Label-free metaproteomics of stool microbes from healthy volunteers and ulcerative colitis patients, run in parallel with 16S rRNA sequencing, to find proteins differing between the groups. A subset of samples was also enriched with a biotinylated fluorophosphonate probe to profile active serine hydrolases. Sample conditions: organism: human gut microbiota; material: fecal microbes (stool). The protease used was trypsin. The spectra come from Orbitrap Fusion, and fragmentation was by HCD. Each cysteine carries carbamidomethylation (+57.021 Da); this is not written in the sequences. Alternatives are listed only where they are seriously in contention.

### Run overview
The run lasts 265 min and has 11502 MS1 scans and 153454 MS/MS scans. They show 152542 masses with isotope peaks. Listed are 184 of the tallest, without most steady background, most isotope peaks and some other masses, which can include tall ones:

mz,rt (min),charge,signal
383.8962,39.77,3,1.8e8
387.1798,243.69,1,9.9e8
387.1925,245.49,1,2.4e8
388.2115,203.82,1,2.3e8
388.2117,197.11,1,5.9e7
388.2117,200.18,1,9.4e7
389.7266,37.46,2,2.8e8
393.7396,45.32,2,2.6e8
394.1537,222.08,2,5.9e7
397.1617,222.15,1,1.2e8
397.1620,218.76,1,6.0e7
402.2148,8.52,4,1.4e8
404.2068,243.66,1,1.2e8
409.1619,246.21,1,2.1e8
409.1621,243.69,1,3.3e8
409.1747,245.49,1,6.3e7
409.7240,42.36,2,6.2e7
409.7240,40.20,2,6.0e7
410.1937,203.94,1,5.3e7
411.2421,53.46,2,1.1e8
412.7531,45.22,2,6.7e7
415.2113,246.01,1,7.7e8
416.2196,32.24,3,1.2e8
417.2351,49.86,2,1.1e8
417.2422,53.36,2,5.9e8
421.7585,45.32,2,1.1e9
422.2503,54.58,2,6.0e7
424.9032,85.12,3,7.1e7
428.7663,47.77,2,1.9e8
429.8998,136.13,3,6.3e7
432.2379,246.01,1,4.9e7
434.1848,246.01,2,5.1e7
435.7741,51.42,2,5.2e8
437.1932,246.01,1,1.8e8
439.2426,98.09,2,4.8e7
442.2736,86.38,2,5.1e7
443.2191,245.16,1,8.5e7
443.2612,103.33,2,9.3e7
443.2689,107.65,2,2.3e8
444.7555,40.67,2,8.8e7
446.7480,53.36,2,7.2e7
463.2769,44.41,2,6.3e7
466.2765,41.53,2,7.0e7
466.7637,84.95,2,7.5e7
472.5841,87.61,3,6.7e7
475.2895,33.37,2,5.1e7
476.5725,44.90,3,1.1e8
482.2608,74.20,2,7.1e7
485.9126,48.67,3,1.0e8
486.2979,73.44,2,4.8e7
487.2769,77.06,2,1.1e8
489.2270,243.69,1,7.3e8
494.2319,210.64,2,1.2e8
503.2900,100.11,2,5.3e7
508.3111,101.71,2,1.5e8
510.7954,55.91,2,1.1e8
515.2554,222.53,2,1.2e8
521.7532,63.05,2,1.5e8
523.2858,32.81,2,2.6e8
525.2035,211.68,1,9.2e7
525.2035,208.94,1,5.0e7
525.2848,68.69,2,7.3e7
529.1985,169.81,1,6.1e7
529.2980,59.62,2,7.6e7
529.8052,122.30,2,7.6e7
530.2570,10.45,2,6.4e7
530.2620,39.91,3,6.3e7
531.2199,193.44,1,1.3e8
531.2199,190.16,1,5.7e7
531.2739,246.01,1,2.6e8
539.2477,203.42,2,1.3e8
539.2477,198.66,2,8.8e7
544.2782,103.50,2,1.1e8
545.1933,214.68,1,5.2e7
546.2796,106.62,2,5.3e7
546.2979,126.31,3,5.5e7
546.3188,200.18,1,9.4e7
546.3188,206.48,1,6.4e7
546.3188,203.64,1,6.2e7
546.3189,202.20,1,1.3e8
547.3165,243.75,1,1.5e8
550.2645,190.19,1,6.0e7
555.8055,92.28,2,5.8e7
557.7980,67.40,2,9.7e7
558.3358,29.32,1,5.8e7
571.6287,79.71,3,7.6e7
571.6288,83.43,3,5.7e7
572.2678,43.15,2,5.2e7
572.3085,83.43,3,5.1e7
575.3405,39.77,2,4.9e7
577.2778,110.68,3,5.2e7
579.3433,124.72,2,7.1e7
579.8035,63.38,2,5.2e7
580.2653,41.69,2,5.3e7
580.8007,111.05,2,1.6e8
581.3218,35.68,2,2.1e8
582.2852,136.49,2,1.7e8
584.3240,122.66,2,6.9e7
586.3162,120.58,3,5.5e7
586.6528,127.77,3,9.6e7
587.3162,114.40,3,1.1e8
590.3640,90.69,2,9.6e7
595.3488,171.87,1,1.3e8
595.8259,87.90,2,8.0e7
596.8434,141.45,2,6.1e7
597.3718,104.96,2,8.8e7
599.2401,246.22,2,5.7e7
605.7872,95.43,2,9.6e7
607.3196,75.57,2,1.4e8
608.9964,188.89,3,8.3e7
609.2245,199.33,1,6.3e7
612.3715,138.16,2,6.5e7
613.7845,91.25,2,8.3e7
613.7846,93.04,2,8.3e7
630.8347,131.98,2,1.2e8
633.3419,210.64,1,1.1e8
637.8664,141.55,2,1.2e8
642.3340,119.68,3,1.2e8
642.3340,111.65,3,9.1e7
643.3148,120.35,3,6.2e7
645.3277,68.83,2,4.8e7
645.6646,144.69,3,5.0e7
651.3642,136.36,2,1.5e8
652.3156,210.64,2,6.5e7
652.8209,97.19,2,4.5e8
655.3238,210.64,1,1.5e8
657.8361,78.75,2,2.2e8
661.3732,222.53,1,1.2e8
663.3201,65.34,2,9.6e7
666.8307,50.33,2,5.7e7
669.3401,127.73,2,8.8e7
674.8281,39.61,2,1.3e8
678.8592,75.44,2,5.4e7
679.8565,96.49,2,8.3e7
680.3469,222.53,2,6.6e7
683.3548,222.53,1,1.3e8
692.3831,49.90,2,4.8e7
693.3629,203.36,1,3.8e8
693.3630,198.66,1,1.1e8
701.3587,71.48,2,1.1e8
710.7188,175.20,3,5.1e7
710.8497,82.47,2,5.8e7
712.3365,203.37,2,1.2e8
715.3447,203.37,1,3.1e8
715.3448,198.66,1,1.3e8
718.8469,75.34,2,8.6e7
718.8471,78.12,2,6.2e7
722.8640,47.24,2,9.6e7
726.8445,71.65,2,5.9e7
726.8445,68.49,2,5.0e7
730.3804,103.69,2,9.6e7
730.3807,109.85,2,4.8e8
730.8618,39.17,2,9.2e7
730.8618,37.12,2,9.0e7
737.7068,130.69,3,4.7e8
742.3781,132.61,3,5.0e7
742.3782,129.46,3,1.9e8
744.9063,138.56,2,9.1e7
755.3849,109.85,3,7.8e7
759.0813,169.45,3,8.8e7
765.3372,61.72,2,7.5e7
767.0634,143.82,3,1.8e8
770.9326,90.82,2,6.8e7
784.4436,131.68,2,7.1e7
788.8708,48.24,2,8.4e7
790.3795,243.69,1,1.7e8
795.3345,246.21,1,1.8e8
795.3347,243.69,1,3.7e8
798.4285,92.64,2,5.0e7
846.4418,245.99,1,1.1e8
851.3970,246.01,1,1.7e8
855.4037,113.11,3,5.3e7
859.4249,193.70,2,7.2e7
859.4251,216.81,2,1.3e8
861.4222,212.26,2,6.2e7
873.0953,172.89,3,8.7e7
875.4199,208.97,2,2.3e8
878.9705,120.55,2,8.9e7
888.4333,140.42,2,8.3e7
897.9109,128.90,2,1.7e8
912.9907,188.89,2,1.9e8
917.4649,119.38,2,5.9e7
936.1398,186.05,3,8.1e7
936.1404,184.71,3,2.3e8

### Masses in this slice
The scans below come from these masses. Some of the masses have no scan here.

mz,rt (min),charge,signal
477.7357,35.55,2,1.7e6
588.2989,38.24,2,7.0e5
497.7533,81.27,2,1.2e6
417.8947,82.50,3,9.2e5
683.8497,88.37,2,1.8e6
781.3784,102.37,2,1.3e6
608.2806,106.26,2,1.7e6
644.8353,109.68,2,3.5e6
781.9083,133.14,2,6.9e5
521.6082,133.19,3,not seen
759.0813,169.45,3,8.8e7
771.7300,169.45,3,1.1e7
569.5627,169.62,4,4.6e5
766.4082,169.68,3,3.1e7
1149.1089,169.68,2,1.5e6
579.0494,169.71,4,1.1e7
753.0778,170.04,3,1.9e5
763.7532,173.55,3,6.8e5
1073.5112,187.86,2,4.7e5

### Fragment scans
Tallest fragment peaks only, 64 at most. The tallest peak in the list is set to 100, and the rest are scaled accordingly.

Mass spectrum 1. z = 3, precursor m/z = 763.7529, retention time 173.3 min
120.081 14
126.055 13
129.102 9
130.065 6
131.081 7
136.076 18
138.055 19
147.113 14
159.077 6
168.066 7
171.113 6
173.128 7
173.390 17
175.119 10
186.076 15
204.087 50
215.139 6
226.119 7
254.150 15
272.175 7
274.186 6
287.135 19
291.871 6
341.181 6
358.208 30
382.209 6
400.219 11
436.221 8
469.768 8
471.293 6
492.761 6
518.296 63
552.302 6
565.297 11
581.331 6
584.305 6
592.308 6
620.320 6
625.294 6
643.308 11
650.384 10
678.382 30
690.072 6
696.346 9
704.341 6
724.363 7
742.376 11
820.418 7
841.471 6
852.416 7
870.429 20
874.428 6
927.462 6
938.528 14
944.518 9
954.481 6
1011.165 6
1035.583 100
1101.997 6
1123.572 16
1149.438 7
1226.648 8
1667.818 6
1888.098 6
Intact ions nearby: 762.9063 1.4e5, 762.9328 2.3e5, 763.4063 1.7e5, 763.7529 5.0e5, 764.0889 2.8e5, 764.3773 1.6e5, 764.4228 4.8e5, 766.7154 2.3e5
Identified fragments: no ion series assigned
Assignment: unidentified

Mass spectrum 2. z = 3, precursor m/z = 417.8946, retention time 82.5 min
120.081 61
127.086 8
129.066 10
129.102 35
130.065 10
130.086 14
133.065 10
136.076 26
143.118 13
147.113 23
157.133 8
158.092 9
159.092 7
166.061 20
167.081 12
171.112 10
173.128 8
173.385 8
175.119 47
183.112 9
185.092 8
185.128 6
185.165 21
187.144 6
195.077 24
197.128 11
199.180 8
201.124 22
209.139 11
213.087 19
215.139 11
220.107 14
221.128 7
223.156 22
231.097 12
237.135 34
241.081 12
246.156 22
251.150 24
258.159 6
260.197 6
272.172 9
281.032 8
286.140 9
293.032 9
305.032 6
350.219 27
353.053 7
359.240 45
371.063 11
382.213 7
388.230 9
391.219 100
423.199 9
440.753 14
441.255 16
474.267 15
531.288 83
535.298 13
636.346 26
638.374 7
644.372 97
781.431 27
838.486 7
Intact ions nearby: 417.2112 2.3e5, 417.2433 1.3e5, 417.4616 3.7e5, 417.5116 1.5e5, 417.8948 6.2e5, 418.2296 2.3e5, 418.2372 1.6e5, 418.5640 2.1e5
Identified fragments:
| m/z | ion |
|---|---|
| 175.119 | y1 |
| 246.156 | y2 |
| 359.240 | y3 |
| 474.267 | y4 |
| 531.288 | y5 |
| 644.372 | y6 |
| 781.431 | y7 |
| 391.219 | y7 2+ |
| 440.753 | y8 2+ |
| 158.092 | y1-NH3 |
| 382.213 | y7-H2O 2+ |
| 241.081 | b2-H2O |
| 231.097 | a2 |
| 143.118 | int LG-CO |
| 157.133 | int LA-CO |
| 171.112 | int LG |
| 185.128 | int LA |
| 209.139 | int VH-CO |
| 223.156 | int HL-CO |
| 237.135 | int VH |
| 251.150 | int HL |
| 286.140 | int LGD |
| 350.219 | int IVH |
| 423.199 | int HLGD |
| 441.255 | y8 2+ isotope |
Assignment: EEIVHLGDLAR 99%

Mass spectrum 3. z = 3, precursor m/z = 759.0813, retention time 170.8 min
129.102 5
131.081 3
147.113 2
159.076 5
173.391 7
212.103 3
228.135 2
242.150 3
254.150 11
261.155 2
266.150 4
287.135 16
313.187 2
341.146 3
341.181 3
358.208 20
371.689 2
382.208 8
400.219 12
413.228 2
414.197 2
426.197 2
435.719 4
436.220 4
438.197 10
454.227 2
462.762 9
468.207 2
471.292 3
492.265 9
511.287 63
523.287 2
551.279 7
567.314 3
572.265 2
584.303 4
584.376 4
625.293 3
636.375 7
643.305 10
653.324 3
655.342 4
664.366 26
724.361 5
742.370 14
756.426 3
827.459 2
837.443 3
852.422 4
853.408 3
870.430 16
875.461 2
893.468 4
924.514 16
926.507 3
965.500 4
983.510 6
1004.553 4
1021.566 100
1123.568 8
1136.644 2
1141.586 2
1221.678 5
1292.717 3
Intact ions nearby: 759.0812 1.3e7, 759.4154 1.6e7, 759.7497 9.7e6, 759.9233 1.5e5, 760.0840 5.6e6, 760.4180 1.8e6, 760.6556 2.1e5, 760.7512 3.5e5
Identified fragments:
| m/z | ion |
|---|---|
| 147.113 | y1 |
| 261.155 | y2 |
| 131.081 | y2 2+ |
| 358.208 | y3 |
| 471.292 | y4 |
| 584.376 | y5 |
| 756.426 | y7 |
| 827.459 | y8 |
| 924.514 | y9 |
| 462.762 | y9 2+ |
| 1021.566 | y10 |
| 511.287 | y10 2+ |
| 1221.678 | y12 |
| 1292.717 | y13 |
| 159.076 | b2 |
| 287.135 | b3 |
| 400.219 | b4 |
| 572.265 | b6 |
| 643.305 | b7 |
| 742.370 | b8 |
| 870.430 | b9 |
| 983.510 | b10 |
| 1141.586 | b12 |
| 129.102 | y1-H2O |
| 341.181 | y3-NH3 |
| 382.208 | b4-H2O |
| 625.293 | b7-H2O |
| 724.361 | b8-H2O |
| 852.422 | b9-H2O |
| 853.408 | b9-NH3 |
| 965.500 | b10-H2O |
| 1123.568 | b12-H2O |
| 212.103 | int PN |
| 228.135 | int VQ |
| 242.150 | int QL |
| 266.150 | int PPA |
| 313.187 | int AQL |
| 341.146 | int PAGD |
| 414.197 | int QLGD |
| 438.197 | int PPAGD |
| 454.227 | int PAGDI |
| 551.279 | int PPAGDI |
| 567.314 | int PAGDIL |
Assignment: SAQLGDAVQLASLPPAGDILPNK 99%

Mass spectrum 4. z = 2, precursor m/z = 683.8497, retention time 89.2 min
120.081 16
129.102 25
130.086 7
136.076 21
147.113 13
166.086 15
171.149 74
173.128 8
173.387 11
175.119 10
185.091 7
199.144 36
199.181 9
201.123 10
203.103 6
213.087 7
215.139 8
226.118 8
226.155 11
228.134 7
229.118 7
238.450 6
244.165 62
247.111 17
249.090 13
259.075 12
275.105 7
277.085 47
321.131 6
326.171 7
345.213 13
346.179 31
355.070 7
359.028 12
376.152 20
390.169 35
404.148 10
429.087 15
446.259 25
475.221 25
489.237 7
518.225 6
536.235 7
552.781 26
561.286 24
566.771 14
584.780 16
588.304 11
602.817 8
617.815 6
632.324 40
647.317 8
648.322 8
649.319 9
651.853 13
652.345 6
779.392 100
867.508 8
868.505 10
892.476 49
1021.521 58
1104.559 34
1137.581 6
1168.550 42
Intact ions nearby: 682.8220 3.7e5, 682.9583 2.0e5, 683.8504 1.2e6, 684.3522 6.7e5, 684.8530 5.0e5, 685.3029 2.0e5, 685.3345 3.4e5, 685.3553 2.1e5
Identified fragments:
| m/z | ion |
|---|---|
| 147.113 | y1 |
| 244.165 | y2 |
| 345.213 | y3 |
| 446.259 | y4 |
| 561.286 | y5 |
| 632.324 | y6 |
| 779.392 | y7 |
| 892.476 | y8 |
| 1021.521 | y9 |
| 1168.550 | y10 |
| 584.780 | y10 2+ |
| 199.144 | b2 |
| 346.179 | b3 |
| 475.221 | b4 |
| 588.304 | b5 |
| 129.102 | y1-H2O |
| 130.086 | y1-NH3 |
| 226.155 | y2-H2O |
| 1104.559 | y10-CH4SO |
| 552.781 | y10-CH4SO 2+ |
| 171.149 | a2 |
| 651.853 | precursor-CH4SO 2+ |
| 185.091 | int TT-H2O |
| 203.103 | int TT |
| 247.111 | int VM[Oxidation] |
| 249.090 | int M[Oxidation]E-CO |
| 259.075 | int M[Oxidation]E-H2O |
| 277.085 | int M[Oxidation]E |
| 376.152 | int VM[Oxidation]E |
| 390.169 | int M[Oxidation]EL |
| 489.237 | int VM[Oxidation]EL |
| 120.081 | immonium F |
Assignment: VVM[Oxidation]ELFADTTPK 99%

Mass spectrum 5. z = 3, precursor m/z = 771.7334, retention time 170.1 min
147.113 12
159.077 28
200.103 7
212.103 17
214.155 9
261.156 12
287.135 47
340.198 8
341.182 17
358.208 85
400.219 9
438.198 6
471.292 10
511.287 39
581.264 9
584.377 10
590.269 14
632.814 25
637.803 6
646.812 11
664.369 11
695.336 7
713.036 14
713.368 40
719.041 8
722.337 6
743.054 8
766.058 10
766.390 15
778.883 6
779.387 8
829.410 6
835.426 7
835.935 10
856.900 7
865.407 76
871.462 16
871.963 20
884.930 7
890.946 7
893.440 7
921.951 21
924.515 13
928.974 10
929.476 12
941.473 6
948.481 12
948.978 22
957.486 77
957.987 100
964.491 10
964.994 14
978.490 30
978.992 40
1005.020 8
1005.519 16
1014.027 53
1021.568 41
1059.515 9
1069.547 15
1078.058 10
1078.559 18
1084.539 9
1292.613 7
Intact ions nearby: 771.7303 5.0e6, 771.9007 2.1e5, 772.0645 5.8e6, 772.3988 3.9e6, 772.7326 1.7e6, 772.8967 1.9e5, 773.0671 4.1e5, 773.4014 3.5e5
Identified fragments: no ion series assigned
Assignment: unidentified

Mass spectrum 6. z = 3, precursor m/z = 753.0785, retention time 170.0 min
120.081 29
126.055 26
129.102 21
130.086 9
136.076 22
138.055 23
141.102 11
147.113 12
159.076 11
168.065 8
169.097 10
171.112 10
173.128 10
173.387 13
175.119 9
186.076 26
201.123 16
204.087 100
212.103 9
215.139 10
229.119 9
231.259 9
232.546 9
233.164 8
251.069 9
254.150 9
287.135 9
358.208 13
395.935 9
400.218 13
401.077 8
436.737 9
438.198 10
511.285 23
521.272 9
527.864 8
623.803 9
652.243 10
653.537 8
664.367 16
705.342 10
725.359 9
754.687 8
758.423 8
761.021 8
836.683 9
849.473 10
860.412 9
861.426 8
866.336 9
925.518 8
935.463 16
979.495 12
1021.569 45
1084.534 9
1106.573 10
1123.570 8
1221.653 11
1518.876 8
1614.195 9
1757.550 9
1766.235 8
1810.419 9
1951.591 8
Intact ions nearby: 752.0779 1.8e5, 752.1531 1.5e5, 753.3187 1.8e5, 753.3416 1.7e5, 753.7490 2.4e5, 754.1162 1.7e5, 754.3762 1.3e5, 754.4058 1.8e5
Identified fragments:
| m/z | ion |
|---|---|
| 147.113 | y1 |
| 358.208 | y3 |
| 1021.569 | y10 |
| 511.285 | y10 2+ |
| 159.076 | b2 |
| 287.135 | b3 |
| 400.218 | b4 |
| 1123.570 | b12 |
| 129.102 | y1-H2O |
| 130.086 | y1-NH3 |
| 758.423 | y15-H2O 2+ |
Assignment: SAQLGD[Dehydrated]AVQLASLPPAGDILPNK 20%; alternatively SAQLGDAVQLAS[Dehydrated]LPPAGDILPNK 15%; alternatively something unlisted 65%
Too few site-determining ions to place the modification firmly.

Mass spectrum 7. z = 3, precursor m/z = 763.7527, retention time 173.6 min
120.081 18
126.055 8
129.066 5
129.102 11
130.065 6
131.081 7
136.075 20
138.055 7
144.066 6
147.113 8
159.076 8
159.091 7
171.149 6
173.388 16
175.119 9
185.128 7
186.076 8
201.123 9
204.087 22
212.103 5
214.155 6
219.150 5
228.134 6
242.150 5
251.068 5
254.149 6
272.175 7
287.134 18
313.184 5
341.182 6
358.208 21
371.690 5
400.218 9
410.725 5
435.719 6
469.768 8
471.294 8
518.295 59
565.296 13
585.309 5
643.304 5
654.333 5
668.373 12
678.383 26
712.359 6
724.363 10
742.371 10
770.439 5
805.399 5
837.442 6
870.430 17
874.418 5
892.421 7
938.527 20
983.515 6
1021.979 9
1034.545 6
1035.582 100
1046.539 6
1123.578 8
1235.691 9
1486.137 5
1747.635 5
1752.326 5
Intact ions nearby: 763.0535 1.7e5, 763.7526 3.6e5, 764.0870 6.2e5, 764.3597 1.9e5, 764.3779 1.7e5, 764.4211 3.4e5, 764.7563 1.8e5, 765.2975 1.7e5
Identified fragments: no ion series assigned
Assignment: none found

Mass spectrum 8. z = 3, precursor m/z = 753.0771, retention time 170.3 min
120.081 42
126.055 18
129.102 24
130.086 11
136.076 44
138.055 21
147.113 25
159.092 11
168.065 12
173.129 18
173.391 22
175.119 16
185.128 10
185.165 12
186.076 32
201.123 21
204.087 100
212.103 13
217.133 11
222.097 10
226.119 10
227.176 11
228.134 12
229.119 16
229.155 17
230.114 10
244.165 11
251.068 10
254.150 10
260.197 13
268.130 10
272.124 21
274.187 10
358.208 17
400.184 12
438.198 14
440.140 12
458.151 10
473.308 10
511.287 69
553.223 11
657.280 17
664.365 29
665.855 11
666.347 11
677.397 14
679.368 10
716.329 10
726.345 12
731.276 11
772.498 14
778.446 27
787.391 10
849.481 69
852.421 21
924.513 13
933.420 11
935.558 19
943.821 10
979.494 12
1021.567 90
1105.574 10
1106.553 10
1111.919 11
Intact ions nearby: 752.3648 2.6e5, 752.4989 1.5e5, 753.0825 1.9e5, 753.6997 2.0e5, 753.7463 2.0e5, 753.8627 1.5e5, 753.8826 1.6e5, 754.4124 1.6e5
Identified fragments:
| m/z | ion |
|---|---|
| 147.113 | y1 |
| 358.208 | y3 |
| 924.513 | y9 |
| 1021.567 | y10 |
| 511.287 | y10 2+ |
| 852.421 | b9 |
| 129.102 | y1-H2O |
| 130.086 | y1-NH3 |
| 1106.553 | b12-NH3 |
| 226.119 | int PAG |
| 268.130 | int LGD[Dehydrated] |
| 438.198 | int PPAGD |
Assignment: SAQLGD[Dehydrated]AVQLASLPPAGDILPNK 20%; alternatively S[Dehydrated]AQLGDAVQLASLPPAGDILPNK 15%; alternatively something unlisted 65%
Too few site-determining ions to place the modification firmly.

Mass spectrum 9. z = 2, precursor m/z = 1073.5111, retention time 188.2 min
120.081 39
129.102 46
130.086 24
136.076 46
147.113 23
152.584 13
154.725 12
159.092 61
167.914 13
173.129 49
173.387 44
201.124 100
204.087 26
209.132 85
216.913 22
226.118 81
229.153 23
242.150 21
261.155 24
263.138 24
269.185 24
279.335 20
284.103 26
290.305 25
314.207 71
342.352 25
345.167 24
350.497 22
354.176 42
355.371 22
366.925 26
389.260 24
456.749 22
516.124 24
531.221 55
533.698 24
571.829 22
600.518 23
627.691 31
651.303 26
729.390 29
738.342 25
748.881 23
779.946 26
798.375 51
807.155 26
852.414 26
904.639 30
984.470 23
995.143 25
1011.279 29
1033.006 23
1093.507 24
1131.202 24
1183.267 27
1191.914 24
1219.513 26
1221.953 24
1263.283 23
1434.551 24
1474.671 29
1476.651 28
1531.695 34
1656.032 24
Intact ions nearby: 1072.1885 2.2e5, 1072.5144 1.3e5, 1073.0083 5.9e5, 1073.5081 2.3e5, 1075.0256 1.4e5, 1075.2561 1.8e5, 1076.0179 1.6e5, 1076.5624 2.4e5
Identified fragments:
| m/z | ion |
|---|---|
| 147.113 | y1 |
| 261.155 | y2 |
| 1474.671 | y12 |
| 1531.695 | y13 |
| 201.124 | b2 |
| 314.207 | b3 |
| 129.102 | y1-H2O |
| 130.086 | y1-NH3 |
| 173.129 | a2 |
| 120.081 | immonium F |
| 136.076 | immonium Y |
| 159.092 | immonium W |
Assignment: TVIWNGPMGVFEFENYNK isolated at M+1 70%; alternatively something unlisted 30%

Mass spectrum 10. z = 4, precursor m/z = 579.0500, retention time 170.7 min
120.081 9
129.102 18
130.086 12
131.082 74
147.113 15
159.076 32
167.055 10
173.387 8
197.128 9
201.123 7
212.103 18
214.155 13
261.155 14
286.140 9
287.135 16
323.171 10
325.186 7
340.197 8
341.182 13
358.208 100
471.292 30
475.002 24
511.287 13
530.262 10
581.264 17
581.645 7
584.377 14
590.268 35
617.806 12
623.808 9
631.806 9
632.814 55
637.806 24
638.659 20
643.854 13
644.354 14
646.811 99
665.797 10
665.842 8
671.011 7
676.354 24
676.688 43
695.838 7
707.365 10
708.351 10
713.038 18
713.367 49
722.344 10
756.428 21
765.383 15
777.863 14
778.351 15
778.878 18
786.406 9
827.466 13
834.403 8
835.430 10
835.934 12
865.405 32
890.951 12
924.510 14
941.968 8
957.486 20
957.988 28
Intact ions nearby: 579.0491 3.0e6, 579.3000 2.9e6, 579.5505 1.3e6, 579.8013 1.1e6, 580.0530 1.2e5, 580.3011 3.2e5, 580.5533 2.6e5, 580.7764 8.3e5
Identified fragments: no ion series assigned
Assignment: unknown

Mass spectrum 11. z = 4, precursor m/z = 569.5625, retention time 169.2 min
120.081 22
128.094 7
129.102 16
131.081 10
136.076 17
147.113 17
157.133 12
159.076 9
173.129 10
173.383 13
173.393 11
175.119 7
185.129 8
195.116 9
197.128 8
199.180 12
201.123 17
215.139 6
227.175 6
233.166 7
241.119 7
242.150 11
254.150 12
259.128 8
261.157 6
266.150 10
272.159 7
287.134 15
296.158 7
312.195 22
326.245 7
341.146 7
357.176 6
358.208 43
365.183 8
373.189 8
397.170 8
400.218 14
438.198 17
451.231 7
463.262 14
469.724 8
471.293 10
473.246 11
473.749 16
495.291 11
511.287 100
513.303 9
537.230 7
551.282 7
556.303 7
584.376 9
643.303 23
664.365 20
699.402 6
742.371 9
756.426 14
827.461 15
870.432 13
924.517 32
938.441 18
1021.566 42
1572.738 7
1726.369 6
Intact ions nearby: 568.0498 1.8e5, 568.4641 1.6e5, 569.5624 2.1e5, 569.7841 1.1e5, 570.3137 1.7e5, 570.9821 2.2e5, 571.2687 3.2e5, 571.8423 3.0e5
The same neutral mass as scan 3, at another charge, but 2 min earlier. The peaks in common include scan 3's y3, y4, y5, y7, y8, y9, y10 and y10 2+.
Identified fragments:
| m/z | ion |
|---|---|
| 147.113 | y1 |
| 261.157 | y2 |
| 131.081 | y2 2+ |
| 358.208 | y3 |
| 471.293 | y4 |
| 584.376 | y5 |
| 699.402 | y6 |
| 756.426 | y7 |
| 827.461 | y8 |
| 924.517 | y9 |
| 1021.566 | y10 |
| 511.287 | y10 2+ |
| 159.076 | b2 |
| 287.134 | b3 |
| 400.218 | b4 |
| 643.303 | b7 |
| 742.371 | b8 |
| 870.432 | b9 |
| 129.102 | y1-H2O |
| 157.133 | int LA-CO |
| 173.129 | int SL-CO |
| 185.129 | int LA |
| 199.180 | int IL-CO |
| 201.123 | int SL |
| 227.175 | int IL |
| 242.150 | int QL |
| 254.150 | int LAS-H2O |
| 266.150 | int PPA |
| 272.159 | int LAS |
| 341.146 | int PAGD |
| 357.176 | int LGDA |
| 438.198 | int PPAGD |
| 551.282 | int PPAGDI |
Assignment: SAQLGDAVQLASLPPAGDILPNK 99%

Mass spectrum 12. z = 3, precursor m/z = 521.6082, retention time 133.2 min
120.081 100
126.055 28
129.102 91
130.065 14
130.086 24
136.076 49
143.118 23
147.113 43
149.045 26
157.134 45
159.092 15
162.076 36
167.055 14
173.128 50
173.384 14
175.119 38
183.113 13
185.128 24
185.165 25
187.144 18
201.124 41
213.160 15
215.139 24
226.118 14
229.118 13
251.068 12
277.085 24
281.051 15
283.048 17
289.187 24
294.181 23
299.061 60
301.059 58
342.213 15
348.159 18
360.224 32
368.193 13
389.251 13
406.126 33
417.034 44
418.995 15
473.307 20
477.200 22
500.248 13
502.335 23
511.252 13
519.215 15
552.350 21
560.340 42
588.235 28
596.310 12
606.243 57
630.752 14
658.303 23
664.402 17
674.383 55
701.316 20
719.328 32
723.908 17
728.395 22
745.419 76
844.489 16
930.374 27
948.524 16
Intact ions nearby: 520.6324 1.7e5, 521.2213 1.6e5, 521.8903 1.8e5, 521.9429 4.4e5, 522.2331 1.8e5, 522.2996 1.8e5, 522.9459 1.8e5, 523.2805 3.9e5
Identified fragments:
| m/z | ion |
|---|---|
| 147.113 | y1 |
| 289.187 | y3 |
| 360.224 | y4 |
| 473.307 | y5 |
| 560.340 | y6 |
| 674.383 | y7 |
| 745.419 | y8 |
| 844.489 | y9 |
| 201.124 | b2 |
| 348.159 | b3 |
| 477.200 | b4 |
| 606.243 | b5 |
| 719.328 | b6 |
| 129.102 | y1-H2O |
| 130.086 | y1-NH3 |
| 342.213 | y4-H2O |
| 728.395 | y8-NH3 |
| 183.113 | b2-H2O |
| 588.235 | b5-H2O |
| 701.316 | b6-H2O |
| 173.128 | a2 |
| 406.126 | int M[Oxidation]EE |
| 519.215 | int IM[Oxidation]EE |
Assignment: SIM[Oxidation]EEIVANSLAAAK 99%

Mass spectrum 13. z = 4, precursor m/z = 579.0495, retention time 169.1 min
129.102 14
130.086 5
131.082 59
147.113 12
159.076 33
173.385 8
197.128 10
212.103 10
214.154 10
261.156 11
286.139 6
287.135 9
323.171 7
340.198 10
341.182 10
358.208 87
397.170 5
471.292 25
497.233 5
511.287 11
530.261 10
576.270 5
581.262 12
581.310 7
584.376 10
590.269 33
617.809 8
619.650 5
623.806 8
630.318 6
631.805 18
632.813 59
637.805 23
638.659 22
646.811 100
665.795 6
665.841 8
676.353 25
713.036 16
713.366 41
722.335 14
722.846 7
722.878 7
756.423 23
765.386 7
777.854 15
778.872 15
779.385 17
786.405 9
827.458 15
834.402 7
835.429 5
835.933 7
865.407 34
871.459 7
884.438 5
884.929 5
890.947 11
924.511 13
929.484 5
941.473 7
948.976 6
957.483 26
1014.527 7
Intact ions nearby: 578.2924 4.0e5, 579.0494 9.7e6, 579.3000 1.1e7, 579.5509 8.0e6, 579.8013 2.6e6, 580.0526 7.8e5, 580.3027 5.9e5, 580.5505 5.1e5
Identified fragments: no ion series assigned
Assignment: no peptide assigned

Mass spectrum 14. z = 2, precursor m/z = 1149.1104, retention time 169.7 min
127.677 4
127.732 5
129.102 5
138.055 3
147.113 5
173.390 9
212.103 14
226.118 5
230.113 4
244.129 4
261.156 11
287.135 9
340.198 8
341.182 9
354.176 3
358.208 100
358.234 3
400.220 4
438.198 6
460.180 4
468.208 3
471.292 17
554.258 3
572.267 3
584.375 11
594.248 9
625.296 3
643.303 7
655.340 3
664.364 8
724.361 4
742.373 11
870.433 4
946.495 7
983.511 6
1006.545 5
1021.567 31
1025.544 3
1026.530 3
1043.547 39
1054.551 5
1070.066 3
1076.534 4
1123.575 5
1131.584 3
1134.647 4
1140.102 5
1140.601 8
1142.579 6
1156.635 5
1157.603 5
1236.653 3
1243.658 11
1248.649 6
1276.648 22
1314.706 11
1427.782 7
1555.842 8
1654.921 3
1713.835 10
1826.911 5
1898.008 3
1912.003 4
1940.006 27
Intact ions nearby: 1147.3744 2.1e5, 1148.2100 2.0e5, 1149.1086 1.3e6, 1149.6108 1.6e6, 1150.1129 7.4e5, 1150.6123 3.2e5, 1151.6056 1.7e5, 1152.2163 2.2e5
Against scan 3, this peptide measures about 21.98 Da heavier. Recurring here: scan 3's b8, b9, b10, y1, y2, y3, y4 and y5. Moved by the same mass: that scan's y9 to 946.495, y10 to 1043.547, y12 to 1243.658, y13 to 1314.706.
Identified fragments:
| m/z | ion |
|---|---|
| 147.113 | y1 |
| 261.156 | y2 |
| 358.208 | y3 |
| 471.292 | y4 |
| 584.375 | y5 |
| 946.495 | y9 |
| 1043.547 | y10 |
| 1156.635 | y11 |
| 1243.658 | y12 |
| 1314.706 | y13 |
| 1427.782 | y14 |
| 1555.842 | y15 |
| 1654.921 | y16 |
| 1898.008 | y19 |
| 1070.066 | y21 2+ |
| 287.135 | b3 |
| 400.220 | b4 |
| 572.267 | b6 |
| 643.303 | b7 |
| 742.373 | b8 |
| 870.433 | b9 |
| 983.511 | b10 |
| 1054.551 | b11 |
| 1713.835 | b18 |
| 1826.911 | b19 |
| 1940.006 | b20 |
| 129.102 | y1-H2O |
| 244.129 | y2-NH3 |
| 340.198 | y3-H2O |
| 341.182 | y3-NH3 |
| 1025.544 | y10-H2O |
| 1026.530 | y10-NH3 |
| 554.258 | b6-H2O |
| 625.296 | b7-H2O |
| 724.361 | b8-H2O |
| 1123.575 | b12-H2O |
| 1236.653 | b13-H2O |
| 1912.003 | a20 |
| 1140.102 | precursor-H2O 2+ |
| 1140.601 | precursor-NH3 2+ |
| 212.103 | int PN |
| 226.118 | int PAG |
| 460.180 | int PPAGD[Cation:Na] |
Assignment: SAQLGDAVQLASLPPAGDILPNK, carrying a sodium ion in place of a proton (+21.982 Da) at an undetermined site 90%

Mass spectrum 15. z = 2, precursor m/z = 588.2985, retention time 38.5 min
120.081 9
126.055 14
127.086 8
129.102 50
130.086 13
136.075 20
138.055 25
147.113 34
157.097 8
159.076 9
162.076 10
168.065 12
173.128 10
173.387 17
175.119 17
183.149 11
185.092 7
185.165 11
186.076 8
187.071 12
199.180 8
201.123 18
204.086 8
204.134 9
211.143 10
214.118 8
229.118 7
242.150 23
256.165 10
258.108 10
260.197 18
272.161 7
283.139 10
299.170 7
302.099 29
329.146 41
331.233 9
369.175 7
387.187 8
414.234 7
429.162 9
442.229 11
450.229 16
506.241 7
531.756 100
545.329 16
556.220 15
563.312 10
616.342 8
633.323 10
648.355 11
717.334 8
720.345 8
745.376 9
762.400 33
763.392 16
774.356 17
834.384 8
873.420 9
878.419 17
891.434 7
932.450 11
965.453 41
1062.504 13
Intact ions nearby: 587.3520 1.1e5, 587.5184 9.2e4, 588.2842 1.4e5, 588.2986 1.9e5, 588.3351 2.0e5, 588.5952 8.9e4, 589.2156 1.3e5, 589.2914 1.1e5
Identified fragments:
| m/z | ion |
|---|---|
| 175.119 | y1 |
| 450.229 | y4 |
| 563.312 | y5 |
| 763.392 | y7 |
| 878.419 | y8 |
| 965.453 | y9 |
| 1062.504 | y10 |
| 531.756 | y10 2+ |
| 211.143 | b2 |
| 616.342 | y6-H2O |
| 745.376 | y7-H2O |
| 183.149 | a2 |
| 272.161 | int AIS |
| 429.162 | int PSDE |
Assignment: IPSDEAISTSR 99%

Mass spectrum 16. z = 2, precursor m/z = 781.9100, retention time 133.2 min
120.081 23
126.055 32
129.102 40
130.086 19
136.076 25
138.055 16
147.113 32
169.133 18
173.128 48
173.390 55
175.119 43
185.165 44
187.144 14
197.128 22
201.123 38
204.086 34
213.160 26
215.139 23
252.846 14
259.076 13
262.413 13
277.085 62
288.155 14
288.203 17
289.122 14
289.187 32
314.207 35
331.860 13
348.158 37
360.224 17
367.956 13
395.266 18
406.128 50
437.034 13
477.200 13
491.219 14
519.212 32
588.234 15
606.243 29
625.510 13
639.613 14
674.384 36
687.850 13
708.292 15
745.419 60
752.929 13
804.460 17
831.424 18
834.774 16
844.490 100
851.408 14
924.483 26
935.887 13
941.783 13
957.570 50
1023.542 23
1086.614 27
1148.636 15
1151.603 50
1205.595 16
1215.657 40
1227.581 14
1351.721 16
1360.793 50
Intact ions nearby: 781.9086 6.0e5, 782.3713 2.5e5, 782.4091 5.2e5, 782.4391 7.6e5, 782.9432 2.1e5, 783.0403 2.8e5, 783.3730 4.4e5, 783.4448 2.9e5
Same neutral mass as scan 12, in a different charge state and at about the same time. Recurring here: that scan's b4, b5, y1, y3, y4, y7, y8 and y9.
Identified fragments:
| m/z | ion |
|---|---|
| 147.113 | y1 |
| 289.187 | y3 |
| 360.224 | y4 |
| 674.384 | y7 |
| 745.419 | y8 |
| 844.490 | y9 |
| 957.570 | y10 |
| 1086.614 | y11 |
| 1215.657 | y12 |
| 201.123 | b2 |
| 348.158 | b3 |
| 477.200 | b4 |
| 606.243 | b5 |
| 129.102 | y1-H2O |
| 130.086 | y1-NH3 |
| 588.234 | b5-H2O |
| 173.128 | a2 |
| 406.128 | int M[Oxidation]EE |
| 519.212 | int IM[Oxidation]EE |
Assignment: SIM[Oxidation]EEIVANSLAAAK 99%

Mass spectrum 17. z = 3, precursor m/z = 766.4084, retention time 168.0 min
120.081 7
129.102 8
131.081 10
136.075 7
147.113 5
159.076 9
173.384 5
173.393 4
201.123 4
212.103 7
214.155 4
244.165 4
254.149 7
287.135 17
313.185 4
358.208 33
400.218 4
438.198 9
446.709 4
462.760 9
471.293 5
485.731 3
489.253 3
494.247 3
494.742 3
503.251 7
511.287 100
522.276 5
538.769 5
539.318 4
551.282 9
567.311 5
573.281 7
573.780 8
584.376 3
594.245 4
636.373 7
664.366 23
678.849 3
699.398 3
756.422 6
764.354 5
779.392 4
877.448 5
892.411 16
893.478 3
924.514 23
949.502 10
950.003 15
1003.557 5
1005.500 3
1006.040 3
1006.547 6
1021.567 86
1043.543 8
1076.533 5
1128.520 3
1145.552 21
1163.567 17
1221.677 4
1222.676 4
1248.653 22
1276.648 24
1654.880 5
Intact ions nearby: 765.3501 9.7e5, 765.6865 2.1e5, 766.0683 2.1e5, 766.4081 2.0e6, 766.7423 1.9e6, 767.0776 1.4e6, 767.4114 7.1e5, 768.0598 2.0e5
Same neutral mass as scan 14, in a different charge state, but 2 min earlier. A modification may sit on another residue here, which would move the fragments between the two sites. The peaks in common include scan 14's b3, b4, y1, y3, y4 and y5.
Identified fragments:
| m/z | ion |
|---|---|
| 147.113 | y1 |
| 131.081 | y2 2+ |
| 358.208 | y3 |
| 471.293 | y4 |
| 584.376 | y5 |
| 699.398 | y6 |
| 756.422 | y7 |
| 924.514 | y9 |
| 462.760 | y9 2+ |
| 1021.567 | y10 |
| 511.287 | y10 2+ |
| 1221.677 | y12 |
| 949.502 | y19 2+ |
| 1006.040 | y20 2+ |
| 159.076 | b2 |
| 287.135 | b3 |
| 400.218 | b4 |
| 594.245 | b6 |
| 764.354 | b8 |
| 892.411 | b9 |
| 1005.500 | b10 |
| 1076.533 | b11 |
| 1163.567 | b12 |
| 1276.648 | b13 |
| 129.102 | y1-H2O |
| 1003.557 | y10-H2O |
| 1145.552 | b12-H2O |
| 1248.653 | a13 |
| 201.123 | int SL |
| 212.103 | int PN |
| 313.185 | int AQL |
| 438.198 | int PPAGD |
| 551.282 | int PPAGDI |
| 567.311 | int PAGDIL |
| 950.003 | y19 2+ isotope |
| 1006.547 | y20 2+ isotope |
| 1222.676 | y12 isotope |
Assignment: SAQLGDAVQLASLPPAGDILPNK with a sodium ion in place of a proton (+21.982 Da) (unlocalised) 90%

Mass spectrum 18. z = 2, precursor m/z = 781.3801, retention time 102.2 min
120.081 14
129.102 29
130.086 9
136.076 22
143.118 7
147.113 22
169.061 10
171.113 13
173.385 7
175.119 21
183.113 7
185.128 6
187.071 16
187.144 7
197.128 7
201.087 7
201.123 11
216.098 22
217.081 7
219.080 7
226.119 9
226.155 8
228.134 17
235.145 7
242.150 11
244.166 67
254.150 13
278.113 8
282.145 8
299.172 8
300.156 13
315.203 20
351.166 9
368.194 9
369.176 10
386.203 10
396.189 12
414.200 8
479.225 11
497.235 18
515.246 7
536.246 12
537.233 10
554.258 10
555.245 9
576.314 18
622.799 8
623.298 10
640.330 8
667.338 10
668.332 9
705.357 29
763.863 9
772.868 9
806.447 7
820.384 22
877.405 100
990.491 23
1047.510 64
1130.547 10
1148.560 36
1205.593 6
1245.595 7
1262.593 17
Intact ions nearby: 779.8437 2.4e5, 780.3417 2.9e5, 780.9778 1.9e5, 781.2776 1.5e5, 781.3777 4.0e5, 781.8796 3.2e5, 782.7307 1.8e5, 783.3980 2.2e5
Identified fragments:
| m/z | ion |
|---|---|
| 147.113 | y1 |
| 244.166 | y2 |
| 315.203 | y3 |
| 576.314 | y6 |
| 705.357 | y7 |
| 820.384 | y8 |
| 877.405 | y9 |
| 990.491 | y10 |
| 1047.510 | y11 |
| 1148.560 | y12 |
| 1262.593 | y13 |
| 187.071 | b2 |
| 300.156 | b3 |
| 414.200 | b4 |
| 515.246 | b5 |
| 129.102 | y1-H2O |
| 130.086 | y1-NH3 |
| 226.155 | y2-H2O |
| 1130.547 | y12-H2O |
| 622.799 | y13-H2O 2+ |
| 169.061 | b2-H2O |
| 282.145 | b3-H2O |
| 396.189 | b4-H2O |
| 497.235 | b5-H2O |
| 554.258 | b6-H2O |
| 555.245 | b6-NH3 |
| 667.338 | b7-H2O |
| 668.332 | b7-NH3 |
| 386.203 | a4 |
| 772.868 | precursor-NH3 2+ |
| 143.118 | int GL-CO |
| 171.113 | int GL |
| 216.098 | int NT |
| 228.134 | int LN |
| 120.081 | immonium F |
| 623.298 | y13-H2O 2+ isotope |
Assignment: EGLNTGLGDEGGFAPK 99%

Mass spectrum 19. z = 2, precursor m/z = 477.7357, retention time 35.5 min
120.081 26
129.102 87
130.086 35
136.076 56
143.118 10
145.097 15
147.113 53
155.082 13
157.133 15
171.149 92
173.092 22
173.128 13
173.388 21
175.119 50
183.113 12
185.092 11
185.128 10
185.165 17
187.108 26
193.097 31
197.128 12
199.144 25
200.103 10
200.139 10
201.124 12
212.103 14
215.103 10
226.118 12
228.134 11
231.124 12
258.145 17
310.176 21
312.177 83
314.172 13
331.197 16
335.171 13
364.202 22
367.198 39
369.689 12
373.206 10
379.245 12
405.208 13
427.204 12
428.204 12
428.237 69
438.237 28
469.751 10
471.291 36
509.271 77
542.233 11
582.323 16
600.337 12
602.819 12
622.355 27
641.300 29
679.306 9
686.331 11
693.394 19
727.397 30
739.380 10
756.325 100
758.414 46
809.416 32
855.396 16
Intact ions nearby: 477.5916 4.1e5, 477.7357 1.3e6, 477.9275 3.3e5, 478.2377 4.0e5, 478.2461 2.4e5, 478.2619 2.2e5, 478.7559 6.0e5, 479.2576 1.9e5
Identified fragments:
| m/z | ion |
|---|---|
| 175.119 | y1 |
| 312.177 | y2 |
| 427.204 | y3 |
| 542.233 | y4 |
| 641.300 | y5 |
| 756.325 | y6 |
| 855.396 | y7 |
| 428.204 | y7 2+ |
| 199.144 | b2 |
| 314.172 | b3 |
| 171.149 | a2 |
Assignment: VVDVDDHR 99%

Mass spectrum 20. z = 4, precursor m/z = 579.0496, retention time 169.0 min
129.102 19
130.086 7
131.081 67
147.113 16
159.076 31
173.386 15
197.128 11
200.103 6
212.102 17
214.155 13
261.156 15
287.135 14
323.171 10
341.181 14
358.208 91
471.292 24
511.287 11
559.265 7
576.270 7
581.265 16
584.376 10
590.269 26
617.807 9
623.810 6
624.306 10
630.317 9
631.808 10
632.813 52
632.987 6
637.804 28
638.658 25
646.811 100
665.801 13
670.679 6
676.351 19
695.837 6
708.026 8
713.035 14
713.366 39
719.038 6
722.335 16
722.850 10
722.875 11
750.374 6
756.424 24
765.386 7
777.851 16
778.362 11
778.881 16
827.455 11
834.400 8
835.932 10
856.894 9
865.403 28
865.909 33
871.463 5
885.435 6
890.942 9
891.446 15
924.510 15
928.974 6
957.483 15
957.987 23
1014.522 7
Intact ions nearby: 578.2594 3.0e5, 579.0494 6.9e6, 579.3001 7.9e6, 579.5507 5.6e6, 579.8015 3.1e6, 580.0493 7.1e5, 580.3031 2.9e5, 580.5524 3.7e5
Identified fragments: no ion series assigned
Assignment: none found

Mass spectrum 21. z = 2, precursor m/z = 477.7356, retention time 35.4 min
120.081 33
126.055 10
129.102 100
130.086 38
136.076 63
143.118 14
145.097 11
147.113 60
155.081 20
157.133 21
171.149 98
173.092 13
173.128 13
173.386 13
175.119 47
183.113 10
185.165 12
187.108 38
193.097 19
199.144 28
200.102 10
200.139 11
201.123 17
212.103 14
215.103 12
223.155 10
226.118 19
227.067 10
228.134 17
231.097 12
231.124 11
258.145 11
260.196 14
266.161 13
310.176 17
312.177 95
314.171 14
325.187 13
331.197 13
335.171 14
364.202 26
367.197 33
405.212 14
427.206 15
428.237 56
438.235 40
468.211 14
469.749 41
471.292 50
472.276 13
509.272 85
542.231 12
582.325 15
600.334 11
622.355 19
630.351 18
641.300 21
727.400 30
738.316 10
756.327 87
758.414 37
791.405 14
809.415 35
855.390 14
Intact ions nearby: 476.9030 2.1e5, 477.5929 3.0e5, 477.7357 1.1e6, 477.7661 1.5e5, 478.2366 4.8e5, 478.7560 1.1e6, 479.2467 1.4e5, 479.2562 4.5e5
The same precursor as scan 19 and at about the same time. Recurring here: scan 19's b3, y1, y2, y3, y4, y5, y6 and y7.
Identified fragments:
| m/z | ion |
|---|---|
| 175.119 | y1 |
| 312.177 | y2 |
| 427.206 | y3 |
| 542.231 | y4 |
| 641.300 | y5 |
| 756.327 | y6 |
| 855.390 | y7 |
| 199.144 | b2 |
| 314.171 | b3 |
| 738.316 | y6-H2O |
| 171.149 | a2 |
Assignment: VVDVDDHR 99%

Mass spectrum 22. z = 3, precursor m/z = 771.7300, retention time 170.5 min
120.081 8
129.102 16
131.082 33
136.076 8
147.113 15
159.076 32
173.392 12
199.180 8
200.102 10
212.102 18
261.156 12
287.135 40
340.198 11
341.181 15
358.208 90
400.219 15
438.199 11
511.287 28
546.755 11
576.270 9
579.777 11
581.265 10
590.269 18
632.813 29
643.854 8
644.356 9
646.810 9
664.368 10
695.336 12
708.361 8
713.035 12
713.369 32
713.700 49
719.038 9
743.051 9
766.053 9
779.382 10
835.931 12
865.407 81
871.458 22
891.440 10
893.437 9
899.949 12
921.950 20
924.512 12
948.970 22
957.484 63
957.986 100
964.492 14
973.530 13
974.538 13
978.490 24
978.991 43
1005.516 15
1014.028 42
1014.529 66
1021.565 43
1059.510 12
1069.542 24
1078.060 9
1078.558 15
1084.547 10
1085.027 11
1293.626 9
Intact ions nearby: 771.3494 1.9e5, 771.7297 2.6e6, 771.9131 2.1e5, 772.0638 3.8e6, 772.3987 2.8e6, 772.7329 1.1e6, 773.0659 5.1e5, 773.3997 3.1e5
Identified fragments: no ion series assigned
Assignment: unidentified

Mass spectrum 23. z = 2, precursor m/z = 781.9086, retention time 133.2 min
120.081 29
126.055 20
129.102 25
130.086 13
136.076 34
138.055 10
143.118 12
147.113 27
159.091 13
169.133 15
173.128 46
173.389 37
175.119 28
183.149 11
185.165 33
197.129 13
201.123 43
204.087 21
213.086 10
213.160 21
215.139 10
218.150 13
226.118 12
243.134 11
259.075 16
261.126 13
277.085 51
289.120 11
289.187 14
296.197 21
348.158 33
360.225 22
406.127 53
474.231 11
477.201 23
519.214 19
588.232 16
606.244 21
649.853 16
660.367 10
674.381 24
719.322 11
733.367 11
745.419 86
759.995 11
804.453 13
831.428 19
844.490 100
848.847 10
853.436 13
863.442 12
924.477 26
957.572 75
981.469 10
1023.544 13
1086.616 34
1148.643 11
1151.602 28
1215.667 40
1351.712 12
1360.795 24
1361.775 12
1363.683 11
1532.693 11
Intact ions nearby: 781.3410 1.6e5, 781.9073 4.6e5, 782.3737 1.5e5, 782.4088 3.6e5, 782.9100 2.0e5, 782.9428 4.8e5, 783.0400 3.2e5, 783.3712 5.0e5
Same neutral mass as scan 12, in a different charge state and at about the same time. Shared peaks include scan 12's b5, b6, y1, y3, y4, y7, y8 and y9.
Identified fragments:
| m/z | ion |
|---|---|
| 147.113 | y1 |
| 218.150 | y2 |
| 289.187 | y3 |
| 360.225 | y4 |
| 674.381 | y7 |
| 745.419 | y8 |
| 844.490 | y9 |
| 957.572 | y10 |
| 1086.616 | y11 |
| 1215.667 | y12 |
| 201.123 | b2 |
| 348.158 | b3 |
| 477.201 | b4 |
| 606.244 | b5 |
| 719.322 | b6 |
| 129.102 | y1-H2O |
| 130.086 | y1-NH3 |
| 588.232 | b5-H2O |
| 173.128 | a2 |
| 185.165 | int IV-CO |
| 213.160 | int IV |
| 215.139 | int EI-CO |
| 243.134 | int EI |
| 259.075 | int M[Oxidation]E-H2O |
| 261.126 | int IM[Oxidation] |
| 277.085 | int M[Oxidation]E |
| 406.127 | int M[Oxidation]EE |
| 519.214 | int IM[Oxidation]EE |
Assignment: SIM[Oxidation]EEIVANSLAAAK 99%

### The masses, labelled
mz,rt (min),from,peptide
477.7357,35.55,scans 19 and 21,VVDVDDHR
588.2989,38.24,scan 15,IPSDEAISTSR
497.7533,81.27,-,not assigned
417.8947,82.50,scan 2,EEIVHLGDLAR
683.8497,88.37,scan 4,VVM[Oxidation]ELFADTTPK
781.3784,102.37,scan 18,EGLNTGLGDEGGFAPK
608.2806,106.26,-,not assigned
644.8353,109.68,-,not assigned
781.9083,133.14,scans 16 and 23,SIM[Oxidation]EEIVANSLAAAK
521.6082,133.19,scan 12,SIM[Oxidation]EEIVANSLAAAK
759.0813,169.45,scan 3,SAQLGDAVQLASLPPAGDILPNK
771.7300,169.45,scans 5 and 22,not assigned
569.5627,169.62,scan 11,SAQLGDAVQLASLPPAGDILPNK
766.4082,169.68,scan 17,"SAQLGDAVQLASLPPAGDILPNK plus a sodium ion in place of a proton (+21.982 Da), site not determined"
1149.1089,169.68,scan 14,"SAQLGDAVQLASLPPAGDILPNK, carrying a sodium ion in place of a proton (+21.982 Da) at an undetermined site"
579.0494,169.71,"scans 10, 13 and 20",not assigned
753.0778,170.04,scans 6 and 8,SAQLGD[Dehydrated]AVQLASLPPAGDILPNK (only a guess)
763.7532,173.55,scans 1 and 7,not assigned
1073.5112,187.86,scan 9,TVIWNGPMGVFEFENYNK isolated at M+1 (uncertain)